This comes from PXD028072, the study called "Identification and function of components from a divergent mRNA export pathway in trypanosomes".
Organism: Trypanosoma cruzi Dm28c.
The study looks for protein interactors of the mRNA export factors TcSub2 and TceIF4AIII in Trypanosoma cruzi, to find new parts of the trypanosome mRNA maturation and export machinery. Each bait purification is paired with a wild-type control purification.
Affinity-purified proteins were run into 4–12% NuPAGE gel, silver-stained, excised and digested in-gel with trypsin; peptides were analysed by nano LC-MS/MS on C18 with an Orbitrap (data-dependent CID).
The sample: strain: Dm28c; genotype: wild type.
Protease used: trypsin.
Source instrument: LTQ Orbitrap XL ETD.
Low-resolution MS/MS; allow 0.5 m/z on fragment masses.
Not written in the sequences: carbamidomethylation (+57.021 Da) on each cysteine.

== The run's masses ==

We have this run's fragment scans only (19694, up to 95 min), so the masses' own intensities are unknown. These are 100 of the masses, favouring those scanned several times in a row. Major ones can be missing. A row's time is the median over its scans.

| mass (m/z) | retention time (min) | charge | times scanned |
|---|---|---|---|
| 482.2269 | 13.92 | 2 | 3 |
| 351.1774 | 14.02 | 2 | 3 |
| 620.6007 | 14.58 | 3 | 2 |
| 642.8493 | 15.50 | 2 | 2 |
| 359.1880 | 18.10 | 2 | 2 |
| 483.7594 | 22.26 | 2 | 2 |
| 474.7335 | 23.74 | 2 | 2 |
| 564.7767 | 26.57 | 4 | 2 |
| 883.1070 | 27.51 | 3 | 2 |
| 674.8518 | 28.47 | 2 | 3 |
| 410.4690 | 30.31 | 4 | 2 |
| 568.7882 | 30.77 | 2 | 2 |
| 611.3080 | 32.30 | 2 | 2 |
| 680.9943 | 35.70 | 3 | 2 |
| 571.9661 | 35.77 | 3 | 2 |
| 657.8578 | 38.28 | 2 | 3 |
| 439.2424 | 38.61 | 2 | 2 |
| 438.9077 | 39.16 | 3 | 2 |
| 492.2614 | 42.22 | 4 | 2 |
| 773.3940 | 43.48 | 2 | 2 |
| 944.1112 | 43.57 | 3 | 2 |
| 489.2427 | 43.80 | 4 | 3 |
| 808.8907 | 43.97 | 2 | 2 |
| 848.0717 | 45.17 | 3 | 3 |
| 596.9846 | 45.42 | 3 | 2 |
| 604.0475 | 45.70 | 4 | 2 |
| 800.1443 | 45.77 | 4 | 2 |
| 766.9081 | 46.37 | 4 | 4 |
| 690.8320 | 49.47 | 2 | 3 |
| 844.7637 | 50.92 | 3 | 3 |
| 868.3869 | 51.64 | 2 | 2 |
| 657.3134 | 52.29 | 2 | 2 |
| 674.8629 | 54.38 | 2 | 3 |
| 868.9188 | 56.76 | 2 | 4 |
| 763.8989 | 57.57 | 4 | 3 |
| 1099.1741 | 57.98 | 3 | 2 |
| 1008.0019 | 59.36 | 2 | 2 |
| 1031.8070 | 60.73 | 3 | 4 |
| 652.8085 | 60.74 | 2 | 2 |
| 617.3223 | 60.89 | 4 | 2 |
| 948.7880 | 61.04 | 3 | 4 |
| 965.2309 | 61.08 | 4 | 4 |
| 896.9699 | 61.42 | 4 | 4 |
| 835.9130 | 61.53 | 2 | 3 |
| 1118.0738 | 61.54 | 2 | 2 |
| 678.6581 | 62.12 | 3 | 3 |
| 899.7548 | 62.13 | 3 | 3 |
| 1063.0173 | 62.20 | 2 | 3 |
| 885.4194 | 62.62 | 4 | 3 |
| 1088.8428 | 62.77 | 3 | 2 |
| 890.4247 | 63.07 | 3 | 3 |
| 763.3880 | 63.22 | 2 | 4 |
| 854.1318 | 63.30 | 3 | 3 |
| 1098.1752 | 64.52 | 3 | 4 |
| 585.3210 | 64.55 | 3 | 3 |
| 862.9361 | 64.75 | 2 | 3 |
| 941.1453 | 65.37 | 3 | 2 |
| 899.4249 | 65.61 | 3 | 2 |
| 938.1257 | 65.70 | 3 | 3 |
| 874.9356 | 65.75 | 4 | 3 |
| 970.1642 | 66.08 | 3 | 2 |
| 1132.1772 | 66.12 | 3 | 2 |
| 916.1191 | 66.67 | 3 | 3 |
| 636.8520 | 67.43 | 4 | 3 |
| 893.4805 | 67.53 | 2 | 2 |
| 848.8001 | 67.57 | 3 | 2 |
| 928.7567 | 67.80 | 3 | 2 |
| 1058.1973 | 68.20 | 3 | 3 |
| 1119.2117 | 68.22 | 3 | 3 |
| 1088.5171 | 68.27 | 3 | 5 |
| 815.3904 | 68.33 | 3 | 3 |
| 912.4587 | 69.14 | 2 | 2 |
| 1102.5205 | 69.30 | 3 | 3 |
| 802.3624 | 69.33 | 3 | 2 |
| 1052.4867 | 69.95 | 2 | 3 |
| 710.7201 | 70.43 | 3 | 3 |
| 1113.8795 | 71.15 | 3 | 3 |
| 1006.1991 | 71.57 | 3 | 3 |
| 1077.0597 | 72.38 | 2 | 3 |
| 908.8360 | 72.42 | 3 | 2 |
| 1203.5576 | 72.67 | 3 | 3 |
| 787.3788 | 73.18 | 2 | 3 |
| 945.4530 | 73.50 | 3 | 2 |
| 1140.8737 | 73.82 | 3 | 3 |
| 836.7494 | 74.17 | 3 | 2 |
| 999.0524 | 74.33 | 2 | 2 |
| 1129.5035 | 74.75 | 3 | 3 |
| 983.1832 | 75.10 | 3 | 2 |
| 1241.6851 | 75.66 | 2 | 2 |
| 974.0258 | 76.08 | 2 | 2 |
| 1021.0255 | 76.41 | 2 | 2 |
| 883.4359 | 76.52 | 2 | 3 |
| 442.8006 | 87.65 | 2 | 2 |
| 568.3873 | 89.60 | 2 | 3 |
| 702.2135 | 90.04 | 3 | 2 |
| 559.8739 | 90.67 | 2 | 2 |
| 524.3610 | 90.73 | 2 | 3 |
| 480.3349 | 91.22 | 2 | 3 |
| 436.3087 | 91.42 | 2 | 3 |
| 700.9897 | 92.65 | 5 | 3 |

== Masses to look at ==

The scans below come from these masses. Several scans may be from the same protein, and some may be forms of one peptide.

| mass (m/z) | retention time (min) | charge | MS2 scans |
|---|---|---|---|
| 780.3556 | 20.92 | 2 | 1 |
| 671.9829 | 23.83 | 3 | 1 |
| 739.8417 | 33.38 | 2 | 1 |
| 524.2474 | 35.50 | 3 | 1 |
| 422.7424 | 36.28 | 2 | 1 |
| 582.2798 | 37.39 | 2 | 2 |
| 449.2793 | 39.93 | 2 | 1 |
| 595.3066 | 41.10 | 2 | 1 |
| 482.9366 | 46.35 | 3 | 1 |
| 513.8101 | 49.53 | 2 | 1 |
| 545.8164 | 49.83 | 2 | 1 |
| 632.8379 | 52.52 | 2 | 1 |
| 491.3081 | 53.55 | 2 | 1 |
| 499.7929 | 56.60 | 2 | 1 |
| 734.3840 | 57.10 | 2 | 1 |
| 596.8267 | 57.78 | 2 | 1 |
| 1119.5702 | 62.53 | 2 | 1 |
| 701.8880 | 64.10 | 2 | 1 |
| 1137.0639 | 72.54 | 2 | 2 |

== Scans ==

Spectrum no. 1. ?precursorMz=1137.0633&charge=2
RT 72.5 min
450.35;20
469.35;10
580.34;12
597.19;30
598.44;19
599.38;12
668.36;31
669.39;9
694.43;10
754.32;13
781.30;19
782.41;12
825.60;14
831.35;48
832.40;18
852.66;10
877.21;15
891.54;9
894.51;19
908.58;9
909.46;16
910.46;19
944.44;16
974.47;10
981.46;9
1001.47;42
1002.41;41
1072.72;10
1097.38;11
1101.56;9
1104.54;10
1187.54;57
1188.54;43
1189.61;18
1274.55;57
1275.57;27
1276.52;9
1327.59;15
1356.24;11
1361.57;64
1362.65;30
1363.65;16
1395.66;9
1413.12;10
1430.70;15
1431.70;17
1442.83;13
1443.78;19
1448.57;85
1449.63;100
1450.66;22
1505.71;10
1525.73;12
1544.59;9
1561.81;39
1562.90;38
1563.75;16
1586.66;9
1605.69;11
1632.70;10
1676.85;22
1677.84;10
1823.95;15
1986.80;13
Potential peptides:
1. IELDQLLSSSGEGLYAFSESK - 99%
Peak labels: 450.35 is y4; 580.34 is y5-17; 597.19 is y5; 668.36 is y6; 669.39 is y6 13C; 694.43 is b6-18; 781.30 is y15^2; 825.60 is b7; 831.35 is y7; 832.40 is y7 13C; 894.51 is b8-18; 944.44 is y8; 981.46 is b9-18; 1001.47 is y9; 1187.54 is y11; 1188.54 is y11 13C; 1274.55 is y12; 1275.57 is y12 13C; 1361.57 is y13; 1362.65 is y13 13C; 1430.70 is y14-18; 1431.70 is y14-17; 1442.83 is b14; 1448.57 is y14; 1561.81 is y15; 1562.90 is y15 13C; 1605.69 is b15; 1676.85 is b16; 1677.84 is b16 13C; 1823.95 is b17

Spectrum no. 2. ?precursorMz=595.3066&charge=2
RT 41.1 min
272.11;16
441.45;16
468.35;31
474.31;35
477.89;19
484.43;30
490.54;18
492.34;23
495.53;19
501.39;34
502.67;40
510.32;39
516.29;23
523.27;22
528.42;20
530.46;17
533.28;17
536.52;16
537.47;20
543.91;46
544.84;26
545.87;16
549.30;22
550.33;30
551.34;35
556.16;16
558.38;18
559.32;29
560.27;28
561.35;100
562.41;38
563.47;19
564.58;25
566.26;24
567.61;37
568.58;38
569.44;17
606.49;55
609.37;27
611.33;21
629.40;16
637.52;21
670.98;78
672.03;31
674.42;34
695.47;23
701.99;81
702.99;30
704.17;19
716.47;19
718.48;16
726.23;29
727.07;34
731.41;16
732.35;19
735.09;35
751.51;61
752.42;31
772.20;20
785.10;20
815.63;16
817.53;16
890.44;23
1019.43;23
Potential peptides:
1. AVEDTISAEVR - 80%
Peak labels: 272.11 is a3; 474.31 is y4; 510.32 is y9^2; 516.29 is b5; 561.35 is y5; 562.41 is y5 13C; 611.33 is b6-18; 629.40 is b6; 674.42 is y6; 716.47 is b7; 890.44 is y8; 1019.43 is y9

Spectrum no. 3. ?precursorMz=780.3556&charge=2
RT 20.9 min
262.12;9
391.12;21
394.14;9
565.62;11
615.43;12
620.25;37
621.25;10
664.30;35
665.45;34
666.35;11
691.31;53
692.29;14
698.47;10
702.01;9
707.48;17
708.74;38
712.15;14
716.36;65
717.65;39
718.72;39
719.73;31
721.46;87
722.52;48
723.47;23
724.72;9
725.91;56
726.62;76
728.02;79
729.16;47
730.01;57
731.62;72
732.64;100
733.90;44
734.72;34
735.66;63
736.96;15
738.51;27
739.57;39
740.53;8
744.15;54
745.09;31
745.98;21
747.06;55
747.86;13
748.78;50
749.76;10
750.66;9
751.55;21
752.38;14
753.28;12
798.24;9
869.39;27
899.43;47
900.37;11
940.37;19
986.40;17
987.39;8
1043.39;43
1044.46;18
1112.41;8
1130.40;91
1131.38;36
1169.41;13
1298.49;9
Potential peptides:
1. GATTVSGSHAAGGDESR - 99%
Peak labels: 262.12 is y2; 391.12 is y3; 615.43 is y13^2; 620.25 is y6; 621.25 is y6 13C; 691.31 is y7; 692.29 is y7 13C; 707.48 is y15-18^2; 716.36 is y15^2; 798.24 is b9; 869.39 is b10; 899.43 is y9; 900.37 is y9 13C; 940.37 is b11; 986.40 is y10; 987.39 is y10 13C; 1043.39 is y11; 1044.46 is y11 13C; 1112.41 is y12-18; 1130.40 is y12; 1131.38 is y12 13C; 1169.41 is b14; 1298.49 is b15

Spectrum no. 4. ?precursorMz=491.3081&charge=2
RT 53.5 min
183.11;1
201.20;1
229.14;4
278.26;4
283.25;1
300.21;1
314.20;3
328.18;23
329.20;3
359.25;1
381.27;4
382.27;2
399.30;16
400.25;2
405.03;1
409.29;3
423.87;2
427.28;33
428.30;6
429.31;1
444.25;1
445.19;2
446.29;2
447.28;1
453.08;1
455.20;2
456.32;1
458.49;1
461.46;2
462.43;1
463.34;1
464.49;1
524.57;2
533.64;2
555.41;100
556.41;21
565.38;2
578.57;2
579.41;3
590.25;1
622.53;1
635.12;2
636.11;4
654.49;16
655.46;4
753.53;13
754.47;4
Potential peptides:
1. LDVVPVALR - 99%
Peak labels: 229.14 is b2; 278.26 is y5^2; 328.18 is b3; 399.30 is a4; 409.29 is b4-18; 427.28 is b4; 428.30 is b4 13C; 555.41 is y5; 556.41 is y5 13C; 654.49 is y6; 655.46 is y6 13C; 753.53 is y7; 754.47 is y7 13C

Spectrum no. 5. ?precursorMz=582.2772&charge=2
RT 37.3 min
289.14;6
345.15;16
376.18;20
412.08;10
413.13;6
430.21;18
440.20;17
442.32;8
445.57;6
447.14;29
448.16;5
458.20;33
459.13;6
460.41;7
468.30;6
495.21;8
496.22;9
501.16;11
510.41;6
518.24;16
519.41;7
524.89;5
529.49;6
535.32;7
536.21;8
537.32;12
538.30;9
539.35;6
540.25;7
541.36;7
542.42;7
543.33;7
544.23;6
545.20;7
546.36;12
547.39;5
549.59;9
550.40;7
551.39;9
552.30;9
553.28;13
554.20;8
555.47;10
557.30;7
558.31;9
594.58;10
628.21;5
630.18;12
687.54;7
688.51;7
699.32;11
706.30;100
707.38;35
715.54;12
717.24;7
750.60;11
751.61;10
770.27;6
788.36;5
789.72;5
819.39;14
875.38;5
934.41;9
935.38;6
Potential peptides:
1. TGADIMGAASGGR - 99%
Peak labels: 289.14 is y3; 345.15 is b4; 376.18 is y4; 430.21 is a5 or y5-17; 440.20 is b5-18; 447.14 is y5; 448.16 is y5 13C; 458.20 is b5; 459.13 is b5 13C; 518.24 is y6; 519.41 is y6 13C; 557.30 is y7-18; 628.21 is b7-18; 699.32 is b8-18; 706.30 is y8; 707.38 is y8 13C; 717.24 is b8; 770.27 is b9-18; 788.36 is b9; 819.39 is y9; 875.38 is b10; 934.41 is y10; 935.38 is y10 13C

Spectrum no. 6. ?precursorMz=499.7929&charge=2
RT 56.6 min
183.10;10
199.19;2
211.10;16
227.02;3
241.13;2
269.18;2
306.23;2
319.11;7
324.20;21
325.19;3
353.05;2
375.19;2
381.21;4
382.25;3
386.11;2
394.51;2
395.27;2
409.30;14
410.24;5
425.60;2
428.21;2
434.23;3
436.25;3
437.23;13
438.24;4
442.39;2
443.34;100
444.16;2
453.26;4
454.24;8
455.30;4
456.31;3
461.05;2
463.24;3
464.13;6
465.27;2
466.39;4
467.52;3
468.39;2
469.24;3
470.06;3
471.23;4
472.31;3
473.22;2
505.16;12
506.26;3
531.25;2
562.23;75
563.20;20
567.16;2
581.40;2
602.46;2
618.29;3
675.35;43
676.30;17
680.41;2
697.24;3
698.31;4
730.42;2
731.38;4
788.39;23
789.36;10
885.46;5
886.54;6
Potential peptides:
1. LPLIGWGSR - 99%
Peak labels: 183.10 is a2; 211.10 is b2; 306.23 is b3-18; 319.11 is y3; 324.20 is b3; 409.30 is a4; 437.23 is b4; 438.24 is b4 13C; 443.34 is y8^2; 505.16 is y4; 506.26 is y4 13C; 562.23 is y5; 563.20 is y5 13C; 675.35 is y6; 676.30 is y6 13C; 680.41 is b6; 788.39 is y7; 789.36 is y7 13C; 885.46 is y8

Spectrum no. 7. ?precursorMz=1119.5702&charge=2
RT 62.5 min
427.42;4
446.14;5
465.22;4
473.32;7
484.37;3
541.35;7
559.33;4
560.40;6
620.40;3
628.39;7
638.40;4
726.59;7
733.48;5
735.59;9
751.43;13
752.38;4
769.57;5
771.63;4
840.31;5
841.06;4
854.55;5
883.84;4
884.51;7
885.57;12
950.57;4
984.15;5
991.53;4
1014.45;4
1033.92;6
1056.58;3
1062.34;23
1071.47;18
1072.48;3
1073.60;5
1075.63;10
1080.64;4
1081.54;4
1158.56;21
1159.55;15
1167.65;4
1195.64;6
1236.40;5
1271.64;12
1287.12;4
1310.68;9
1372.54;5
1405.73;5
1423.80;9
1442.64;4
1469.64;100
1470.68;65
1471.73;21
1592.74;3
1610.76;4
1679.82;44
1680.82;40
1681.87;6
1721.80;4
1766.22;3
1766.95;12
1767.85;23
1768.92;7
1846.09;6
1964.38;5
Potential peptides:
1. SGTLLSPIPTLSGEGSLYACSK - 99%
Peak labels: 465.22 is y4; 541.35 is b6-18; 559.33 is b6; 638.40 is b7-18; 735.59 is y14^2; 751.43 is b8-18; 752.38 is b8-18 13C; 769.57 is b8; 885.57 is y8; 1014.45 is y9; 1071.47 is y10; 1072.48 is y10 13C; 1080.64 is b11; 1158.56 is y11; 1159.55 is y11 13C; 1167.65 is b12; 1271.64 is y12; 1372.54 is y13; 1469.64 is y14; 1470.68 is y14 13C; 1610.76 is b17; 1679.82 is y16; 1680.82 is y16 13C; 1766.95 is y17

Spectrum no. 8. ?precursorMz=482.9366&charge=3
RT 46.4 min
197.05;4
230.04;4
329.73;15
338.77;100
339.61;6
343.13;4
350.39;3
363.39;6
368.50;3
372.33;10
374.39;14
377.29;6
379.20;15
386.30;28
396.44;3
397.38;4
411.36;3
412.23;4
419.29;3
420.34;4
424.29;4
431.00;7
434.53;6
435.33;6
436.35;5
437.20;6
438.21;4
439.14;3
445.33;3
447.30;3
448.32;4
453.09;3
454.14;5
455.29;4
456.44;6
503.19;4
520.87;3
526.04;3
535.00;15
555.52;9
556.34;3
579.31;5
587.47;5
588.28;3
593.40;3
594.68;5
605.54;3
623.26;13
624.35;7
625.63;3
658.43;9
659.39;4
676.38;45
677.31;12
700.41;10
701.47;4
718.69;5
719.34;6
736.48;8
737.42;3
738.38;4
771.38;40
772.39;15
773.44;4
Potential peptides:
1. SKLEEIAPVTGFR - 99%
Peak labels: 329.73 is y6-18^2; 338.77 is y6^2; 374.39 is y7^2; 379.20 is y3; 386.30 is b7^2; 535.00 is b10^2; 579.31 is y5; 658.43 is y6-18; 659.39 is y6-18 13C; 676.38 is y6; 677.31 is y6 13C; 700.41 is b6; 701.47 is b6 13C; 771.38 is b7; 772.39 is b7 13C

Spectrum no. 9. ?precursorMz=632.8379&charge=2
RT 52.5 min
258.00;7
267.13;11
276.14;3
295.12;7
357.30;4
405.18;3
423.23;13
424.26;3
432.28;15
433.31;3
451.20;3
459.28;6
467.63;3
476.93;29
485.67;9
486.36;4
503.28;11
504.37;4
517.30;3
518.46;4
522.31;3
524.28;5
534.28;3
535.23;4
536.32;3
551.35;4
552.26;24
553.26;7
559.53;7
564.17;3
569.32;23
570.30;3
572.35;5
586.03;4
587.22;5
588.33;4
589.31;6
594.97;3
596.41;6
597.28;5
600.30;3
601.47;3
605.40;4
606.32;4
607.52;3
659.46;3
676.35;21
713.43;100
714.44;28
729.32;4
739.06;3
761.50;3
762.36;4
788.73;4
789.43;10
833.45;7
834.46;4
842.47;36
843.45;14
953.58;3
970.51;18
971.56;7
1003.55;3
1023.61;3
Potential peptides:
1. FFQEPIAGLSR - 99%
Peak labels: 267.13 is a2; 295.12 is b2; 405.18 is b3-18; 423.23 is b3; 424.26 is b3 13C; 432.28 is y4; 433.31 is y4 13C; 476.93 is y9-18^2; 485.67 is y9^2; 503.28 is y5; 504.37 is y5 13C; 524.28 is a4; 534.28 is b4-18; 535.23 is b4-17; 552.26 is b4; 553.26 is b4 13C; 713.43 is y7; 714.44 is y7 13C; 762.36 is b6; 833.45 is b7; 834.46 is b7 13C; 842.47 is y8; 843.45 is y8 13C; 953.58 is y9-17; 970.51 is y9; 971.56 is y9 13C; 1003.55 is b9

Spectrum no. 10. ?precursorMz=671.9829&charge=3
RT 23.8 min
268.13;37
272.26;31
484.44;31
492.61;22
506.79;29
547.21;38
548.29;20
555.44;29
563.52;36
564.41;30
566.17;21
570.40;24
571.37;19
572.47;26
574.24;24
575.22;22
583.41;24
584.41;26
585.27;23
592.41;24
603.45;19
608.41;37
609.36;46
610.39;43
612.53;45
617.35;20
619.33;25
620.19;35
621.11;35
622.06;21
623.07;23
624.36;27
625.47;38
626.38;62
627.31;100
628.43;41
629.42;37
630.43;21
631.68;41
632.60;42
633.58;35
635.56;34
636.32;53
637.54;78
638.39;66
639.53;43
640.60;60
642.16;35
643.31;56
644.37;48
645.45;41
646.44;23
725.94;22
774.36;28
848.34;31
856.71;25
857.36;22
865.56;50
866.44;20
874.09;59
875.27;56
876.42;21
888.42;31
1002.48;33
Potential peptides:
1. [-17.0265]-QRPPGNQNHNNNLNNSGR - 99%
Peak labels: 268.13 is b2; 506.79 is b9^2; 547.21 is y5; 566.17 is b15^3; 570.40 is y10^2; 621.11 is b11^2; 627.31 is y11^2; 774.36 is y7; 848.34 is b15^2; 857.36 is b8-18; 874.09 is y16^2; 888.42 is y8; 1002.48 is y9

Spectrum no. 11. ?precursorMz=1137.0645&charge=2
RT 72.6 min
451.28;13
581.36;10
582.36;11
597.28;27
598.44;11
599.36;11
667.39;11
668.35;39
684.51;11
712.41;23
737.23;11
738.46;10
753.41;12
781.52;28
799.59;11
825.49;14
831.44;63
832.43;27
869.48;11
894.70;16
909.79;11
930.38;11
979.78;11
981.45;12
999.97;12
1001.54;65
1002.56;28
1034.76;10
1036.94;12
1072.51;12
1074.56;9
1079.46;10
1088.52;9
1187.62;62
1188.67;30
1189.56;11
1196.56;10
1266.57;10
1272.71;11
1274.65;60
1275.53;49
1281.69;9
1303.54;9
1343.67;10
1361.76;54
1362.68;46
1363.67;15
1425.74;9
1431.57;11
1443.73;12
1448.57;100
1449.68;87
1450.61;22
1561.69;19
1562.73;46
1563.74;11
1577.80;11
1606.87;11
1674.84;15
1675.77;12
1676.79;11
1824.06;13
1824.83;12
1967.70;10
The same precursor as scan 1 and at about the same time. Recurring here: that scan's y7, y9, y11, y12, y13, y14, y15 and y15^2.
Potential peptides:
1. IELDQLLSSSGEGLYAFSESK - 99%
Peak labels: 581.36 is b5-18; 582.36 is b5-17; 597.28 is y5; 598.44 is y5 13C; 599.36 is b5; 668.35 is y6; 684.51 is a6; 712.41 is b6; 781.52 is y15^2; 825.49 is b7; 831.44 is y7; 832.43 is y7 13C; 1001.54 is y9; 1002.56 is y9 13C; 1187.62 is y11; 1188.67 is y11 13C; 1272.71 is b12; 1274.65 is y12; 1275.53 is y12 13C; 1343.67 is y13-18; 1361.76 is y13; 1362.68 is y13 13C; 1425.74 is b14-17; 1448.57 is y14; 1449.68 is y14 13C; 1561.69 is y15; 1577.80 is a15; 1674.84 is y16; 1675.77 is y16 13C; 1824.06 is b17

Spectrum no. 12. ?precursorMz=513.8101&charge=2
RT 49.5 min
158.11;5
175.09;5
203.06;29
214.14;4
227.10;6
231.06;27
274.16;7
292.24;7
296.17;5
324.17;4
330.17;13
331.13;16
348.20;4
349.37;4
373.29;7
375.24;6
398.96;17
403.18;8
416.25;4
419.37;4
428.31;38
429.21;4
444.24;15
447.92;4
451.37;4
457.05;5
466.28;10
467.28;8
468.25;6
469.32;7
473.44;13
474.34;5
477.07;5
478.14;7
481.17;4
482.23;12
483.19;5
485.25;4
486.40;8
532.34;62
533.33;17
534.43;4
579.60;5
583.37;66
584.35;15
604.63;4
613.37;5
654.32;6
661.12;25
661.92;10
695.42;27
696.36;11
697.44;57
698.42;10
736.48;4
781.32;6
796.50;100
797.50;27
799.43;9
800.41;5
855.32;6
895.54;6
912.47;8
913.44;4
Potential peptides:
1. MVVNPLVVR - 99%
Peak labels: 158.11 is y1-17; 175.09 is y1; 203.06 is a2; 231.06 is b2; 274.16 is y2; 292.24 is y5^2; 330.17 is b3; 373.29 is y3; 398.96 is y7^2; 416.25 is a4; 444.24 is b4; 469.32 is y4-17; 486.40 is y4; 583.37 is y5; 584.35 is y5 13C; 654.32 is b6; 697.44 is y6; 698.42 is y6 13C; 736.48 is b7-17; 796.50 is y7; 797.50 is y7 13C; 895.54 is y8

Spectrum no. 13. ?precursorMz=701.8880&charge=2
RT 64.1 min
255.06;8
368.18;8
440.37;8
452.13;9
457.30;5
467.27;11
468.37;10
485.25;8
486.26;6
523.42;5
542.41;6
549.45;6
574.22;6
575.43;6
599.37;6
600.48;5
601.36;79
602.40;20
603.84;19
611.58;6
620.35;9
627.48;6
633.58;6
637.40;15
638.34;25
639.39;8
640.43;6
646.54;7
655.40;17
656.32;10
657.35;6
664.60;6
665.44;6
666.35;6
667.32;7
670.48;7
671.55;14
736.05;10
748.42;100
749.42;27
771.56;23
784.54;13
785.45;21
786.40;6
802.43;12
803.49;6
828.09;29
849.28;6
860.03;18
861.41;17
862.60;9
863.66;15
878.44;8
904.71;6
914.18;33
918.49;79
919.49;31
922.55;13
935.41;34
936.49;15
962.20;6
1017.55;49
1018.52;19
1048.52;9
Potential peptides:
1. ANSIVGLFPELSR - 99%
Peak labels: 255.06 is b3-18; 368.18 is b4-18; 457.30 is a5; 467.27 is b5-18; 485.25 is b5; 542.41 is b6; 601.36 is y5; 602.40 is y5 13C; 637.40 is b7-18; 638.34 is b7-17; 639.39 is b7-17 13C; 655.40 is b7; 748.42 is y6; 749.42 is y6 13C; 785.45 is b8-17; 786.40 is b8-17 13C; 802.43 is b8; 803.49 is b8 13C; 861.41 is y7; 862.60 is y7 13C; 918.49 is y8; 919.49 is y8 13C; 1017.55 is y9; 1018.52 is y9 13C

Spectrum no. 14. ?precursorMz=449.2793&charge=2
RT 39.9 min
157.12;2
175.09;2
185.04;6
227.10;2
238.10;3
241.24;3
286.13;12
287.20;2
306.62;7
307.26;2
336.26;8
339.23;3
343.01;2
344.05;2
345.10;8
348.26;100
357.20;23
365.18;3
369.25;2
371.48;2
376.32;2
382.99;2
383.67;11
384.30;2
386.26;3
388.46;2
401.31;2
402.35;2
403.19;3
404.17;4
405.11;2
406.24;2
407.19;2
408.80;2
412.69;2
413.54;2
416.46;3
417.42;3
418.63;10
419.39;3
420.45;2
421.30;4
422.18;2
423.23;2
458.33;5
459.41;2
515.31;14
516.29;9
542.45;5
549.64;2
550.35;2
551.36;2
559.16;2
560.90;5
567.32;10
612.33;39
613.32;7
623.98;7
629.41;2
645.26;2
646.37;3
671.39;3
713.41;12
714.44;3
Potential peptides:
1. IATPGIAVR - 99%
Peak labels: 185.04 is b2; 286.13 is b3; 306.62 is y6^2; 345.10 is y3; 348.26 is y7-18^2; 357.20 is y7^2; 365.18 is b4-18; 383.67 is y8-18^2; 458.33 is y4; 459.41 is y4 13C; 515.31 is y5; 612.33 is y6; 613.32 is y6 13C; 713.41 is y7; 714.44 is y7 13C

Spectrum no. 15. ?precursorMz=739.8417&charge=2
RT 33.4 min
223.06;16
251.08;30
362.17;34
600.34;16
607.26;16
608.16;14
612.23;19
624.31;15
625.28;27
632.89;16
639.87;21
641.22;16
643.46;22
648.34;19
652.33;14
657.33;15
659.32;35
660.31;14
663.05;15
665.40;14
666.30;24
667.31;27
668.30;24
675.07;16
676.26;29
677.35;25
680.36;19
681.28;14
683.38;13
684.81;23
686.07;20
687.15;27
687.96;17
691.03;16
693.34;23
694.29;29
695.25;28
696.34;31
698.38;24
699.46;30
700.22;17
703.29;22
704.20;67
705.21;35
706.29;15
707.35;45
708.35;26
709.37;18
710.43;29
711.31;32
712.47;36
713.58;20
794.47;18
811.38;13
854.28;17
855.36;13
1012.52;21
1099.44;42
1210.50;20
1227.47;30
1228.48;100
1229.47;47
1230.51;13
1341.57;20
Potential peptides:
1. HLESSADDATSFAK - 99%
Peak labels: 223.06 is a2; 251.08 is b2; 362.17 is b3-18; 607.26 is b6-18 or y6-17; 624.31 is y6; 625.28 is b6; 854.28 is y8; 1012.52 is y10; 1099.44 is y11; 1210.50 is y12-18; 1228.48 is y12; 1229.47 is y12 13C; 1341.57 is y13

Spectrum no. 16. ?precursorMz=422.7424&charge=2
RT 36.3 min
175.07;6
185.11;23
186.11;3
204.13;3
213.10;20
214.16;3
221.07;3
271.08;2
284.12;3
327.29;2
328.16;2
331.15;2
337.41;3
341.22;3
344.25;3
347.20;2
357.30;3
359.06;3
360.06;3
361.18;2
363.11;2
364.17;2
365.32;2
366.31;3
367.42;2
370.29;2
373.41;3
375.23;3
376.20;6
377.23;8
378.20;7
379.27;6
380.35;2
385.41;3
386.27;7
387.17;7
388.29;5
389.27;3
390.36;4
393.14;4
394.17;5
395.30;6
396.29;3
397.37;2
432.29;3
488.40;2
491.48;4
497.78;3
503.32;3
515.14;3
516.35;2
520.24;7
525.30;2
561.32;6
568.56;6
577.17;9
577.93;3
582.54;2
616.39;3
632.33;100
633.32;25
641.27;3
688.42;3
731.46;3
Potential peptides:
1. LVAELDGK - 98%
Peak labels: 185.11 is a2; 204.13 is y2; 213.10 is b2; 284.12 is b3; 395.30 is b4-18; 432.29 is y4; 561.32 is y5; 632.33 is y6; 633.32 is y6 13C; 641.27 is b6; 731.46 is y7

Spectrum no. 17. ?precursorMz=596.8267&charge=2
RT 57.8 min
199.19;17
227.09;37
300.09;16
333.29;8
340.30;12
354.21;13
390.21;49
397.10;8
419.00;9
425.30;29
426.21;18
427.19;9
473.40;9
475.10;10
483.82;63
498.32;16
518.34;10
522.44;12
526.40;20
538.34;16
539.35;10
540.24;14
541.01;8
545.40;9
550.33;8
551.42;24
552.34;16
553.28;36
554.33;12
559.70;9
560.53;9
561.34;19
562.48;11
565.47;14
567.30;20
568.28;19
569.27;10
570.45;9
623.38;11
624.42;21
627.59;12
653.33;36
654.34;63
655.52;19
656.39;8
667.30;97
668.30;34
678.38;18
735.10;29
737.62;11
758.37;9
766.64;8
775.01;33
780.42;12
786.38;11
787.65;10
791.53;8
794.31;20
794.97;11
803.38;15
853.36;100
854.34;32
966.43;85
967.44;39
Potential peptides:
1. LLLWNYGTGR - 99%
Peak labels: 199.19 is a2; 227.09 is b2; 333.29 is y3; 340.30 is b3; 390.21 is y4; 483.82 is y8^2; 498.32 is a4; 526.40 is b4; 540.24 is y9^2; 553.28 is y5; 554.33 is y5 13C; 623.38 is b5-17; 667.30 is y6; 668.30 is y6 13C; 786.38 is b6-17; 803.38 is b6; 853.36 is y7; 854.34 is y7 13C; 966.43 is y8; 967.44 is y8 13C

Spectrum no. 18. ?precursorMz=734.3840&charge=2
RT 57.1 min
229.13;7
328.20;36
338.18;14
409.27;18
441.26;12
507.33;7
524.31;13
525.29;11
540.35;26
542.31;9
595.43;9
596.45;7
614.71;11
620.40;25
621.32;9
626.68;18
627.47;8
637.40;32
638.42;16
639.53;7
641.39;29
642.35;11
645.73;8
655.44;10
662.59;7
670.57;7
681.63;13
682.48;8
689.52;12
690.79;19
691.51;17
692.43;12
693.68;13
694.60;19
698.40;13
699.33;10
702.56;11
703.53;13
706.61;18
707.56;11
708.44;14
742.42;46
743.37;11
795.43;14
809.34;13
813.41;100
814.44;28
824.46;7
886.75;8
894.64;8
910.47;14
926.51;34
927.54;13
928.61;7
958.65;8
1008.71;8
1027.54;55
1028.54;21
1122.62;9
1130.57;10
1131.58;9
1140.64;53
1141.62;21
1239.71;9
Potential peptides:
1. NNVLTIATTMAYR - 99%
Peak labels: 229.13 is b2; 328.20 is b3; 338.18 is y2; 409.27 is y3; 441.26 is b4; 524.31 is b5-18; 540.35 is y4; 542.31 is b5; 620.40 is y11^2; 637.40 is b6-18; 641.39 is y5; 642.35 is y5 13C; 655.44 is b6; 698.40 is a7; 708.44 is b7-18; 742.42 is y6; 743.37 is y6 13C; 795.43 is y7-18; 813.41 is y7; 814.44 is y7 13C; 910.47 is b9-18; 926.51 is y8; 927.54 is y8 13C; 1027.54 is y9; 1028.54 is y9 13C; 1122.62 is y10-18; 1130.57 is b11; 1140.64 is y10; 1141.62 is y10 13C; 1239.71 is y11

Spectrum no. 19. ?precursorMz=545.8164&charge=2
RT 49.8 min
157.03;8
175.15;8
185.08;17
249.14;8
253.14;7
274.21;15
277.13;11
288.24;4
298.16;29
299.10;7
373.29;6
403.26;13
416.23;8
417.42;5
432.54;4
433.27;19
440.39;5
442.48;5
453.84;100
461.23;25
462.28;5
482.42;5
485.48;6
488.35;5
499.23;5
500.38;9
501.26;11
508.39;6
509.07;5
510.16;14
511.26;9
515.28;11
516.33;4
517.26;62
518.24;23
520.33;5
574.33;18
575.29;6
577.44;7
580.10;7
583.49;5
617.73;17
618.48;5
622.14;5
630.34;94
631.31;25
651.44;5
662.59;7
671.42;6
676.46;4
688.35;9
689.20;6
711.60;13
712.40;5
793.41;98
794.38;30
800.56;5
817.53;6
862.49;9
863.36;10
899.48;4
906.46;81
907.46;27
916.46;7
Potential peptides:
1. AILYLNEVR - 99%
Peak labels: 157.03 is y1-18 or a2; 175.15 is y1; 185.08 is b2; 274.21 is y2; 298.16 is b3; 403.26 is y3; 433.27 is a4; 453.84 is y7^2; 461.23 is b4; 462.28 is b4 13C; 499.23 is y4-18; 501.26 is y8-18^2; 517.26 is y4; 518.24 is y4 13C; 574.33 is b5; 575.29 is b5 13C; 630.34 is y5; 631.31 is y5 13C; 671.42 is b6-17; 688.35 is b6; 793.41 is y6; 794.38 is y6 13C; 817.53 is b7; 899.48 is b8-17; 906.46 is y7; 907.46 is y7 13C; 916.46 is b8

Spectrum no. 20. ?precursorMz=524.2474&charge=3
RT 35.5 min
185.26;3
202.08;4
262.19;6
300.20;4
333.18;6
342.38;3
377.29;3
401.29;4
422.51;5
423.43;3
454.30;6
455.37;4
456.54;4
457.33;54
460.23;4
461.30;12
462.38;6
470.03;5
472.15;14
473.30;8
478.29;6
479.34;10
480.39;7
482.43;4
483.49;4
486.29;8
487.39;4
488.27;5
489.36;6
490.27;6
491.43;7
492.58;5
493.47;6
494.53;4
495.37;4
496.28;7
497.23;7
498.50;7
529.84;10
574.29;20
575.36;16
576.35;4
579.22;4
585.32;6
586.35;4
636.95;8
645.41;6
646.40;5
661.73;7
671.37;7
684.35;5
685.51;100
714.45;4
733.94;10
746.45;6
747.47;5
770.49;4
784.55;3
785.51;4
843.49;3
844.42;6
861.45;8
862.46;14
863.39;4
Potential peptides:
1. NSPDVTCLSGHVER - 90%
Peak labels: 457.33 is y12^3; 479.34 is y8^2; 486.29 is y13^3; 529.84 is y9^2; 684.35 is y6; 685.51 is y12^2

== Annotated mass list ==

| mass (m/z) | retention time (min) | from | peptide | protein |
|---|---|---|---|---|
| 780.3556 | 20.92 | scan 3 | GATTVSGSHAAGGDESR | N-terminal region of Chorein, a TM vesicle-mediated sorter family protein (A0A2V2XI44) |
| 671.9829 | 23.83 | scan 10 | [-17.0265]-QRPPGNQNHNNNLNNSGR | Splicing factor TSR1 (V5B896) |
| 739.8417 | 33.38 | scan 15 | HLESSADDATSFAK | Nucleoporin (V5BHP4) |
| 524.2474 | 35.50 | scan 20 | NSPDVTCLSGHVER | N-terminal region of Chorein, a TM vesicle-mediated sorter family protein (A0A2V2XI44) |
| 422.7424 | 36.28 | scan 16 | LVAELDGK | Splicing factor TSR1 (V5B896) |
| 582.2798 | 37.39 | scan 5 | TGADIMGAASGGR | N-terminal region of Chorein, a TM vesicle-mediated sorter family protein (A0A2V2XI44) |
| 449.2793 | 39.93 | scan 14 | IATPGIAVR | N-terminal region of Chorein, a TM vesicle-mediated sorter family protein (A0A2V2XI44) |
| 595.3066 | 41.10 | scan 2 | AVEDTISAEVR (uncertain) | Nucleoporin (V5BHP4), if the peptide is right |
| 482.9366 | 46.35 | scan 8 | SKLEEIAPVTGFR | Splicing factor TSR1 (V5B896) |
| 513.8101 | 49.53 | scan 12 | MVVNPLVVR | N-terminal region of Chorein, a TM vesicle-mediated sorter family protein (A0A2V2XI44) |
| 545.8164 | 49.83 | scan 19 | AILYLNEVR | N-terminal region of Chorein, a TM vesicle-mediated sorter family protein (A0A2V2XI44) |
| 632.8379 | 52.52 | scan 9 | FFQEPIAGLSR | N-terminal region of Chorein, a TM vesicle-mediated sorter family protein (A0A2V2XI44) |
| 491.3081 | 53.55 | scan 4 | LDVVPVALR | N-terminal region of Chorein, a TM vesicle-mediated sorter family protein (A0A2V2XI44) |
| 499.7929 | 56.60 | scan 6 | LPLIGWGSR | N-terminal region of Chorein, a TM vesicle-mediated sorter family protein (A0A2V2XI44) |
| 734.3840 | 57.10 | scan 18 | NNVLTIATTMAYR | Large ribosomal subunit protein eL22 (A0A2V2X7V0) |
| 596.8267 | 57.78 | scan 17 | LLLWNYGTGR | Nucleoporin (V5BHP4) |
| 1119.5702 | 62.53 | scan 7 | SGTLLSPIPTLSGEGSLYACSK | N-terminal region of Chorein, a TM vesicle-mediated sorter family protein (A0A2V2XI44) |
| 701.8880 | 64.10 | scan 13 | ANSIVGLFPELSR | Nucleoporin (V5BHP4) |
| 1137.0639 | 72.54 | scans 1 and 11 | IELDQLLSSSGEGLYAFSESK | Nucleoporin (V5BHP4) |

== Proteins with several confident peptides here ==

- Scans 1, 11, 13, 15 and 17: 4 peptides of Nucleoporin (TCDM_05985, V5BHP4). These scans cover residues 84-96, 105-114, 311-324 and 802-822 of its 1326 residues. Scan 2 may belong here too.
- Scans 3, 4, 5, 6, 7, 9, 12, 14, 19 and 20: 10 peptides of N-terminal region of Chorein, a TM vesicle-mediated sorter family protein (C3747_6g529, A0A2V2XI44). These scans cover residues 3906-3927, 4239-4252, 4259-4276, 4328-4336, 4373-4381, 4437-4447, 4481-4493, 4694-4710 and 4798-4806 of its 4888 residues.
- Scans 8, 10 and 16: 3 peptides of Splicing factor TSR1 (TCDM_01758, V5B896). These scans cover residues 90-97, 115-132 and 153-165 of its 303 residues.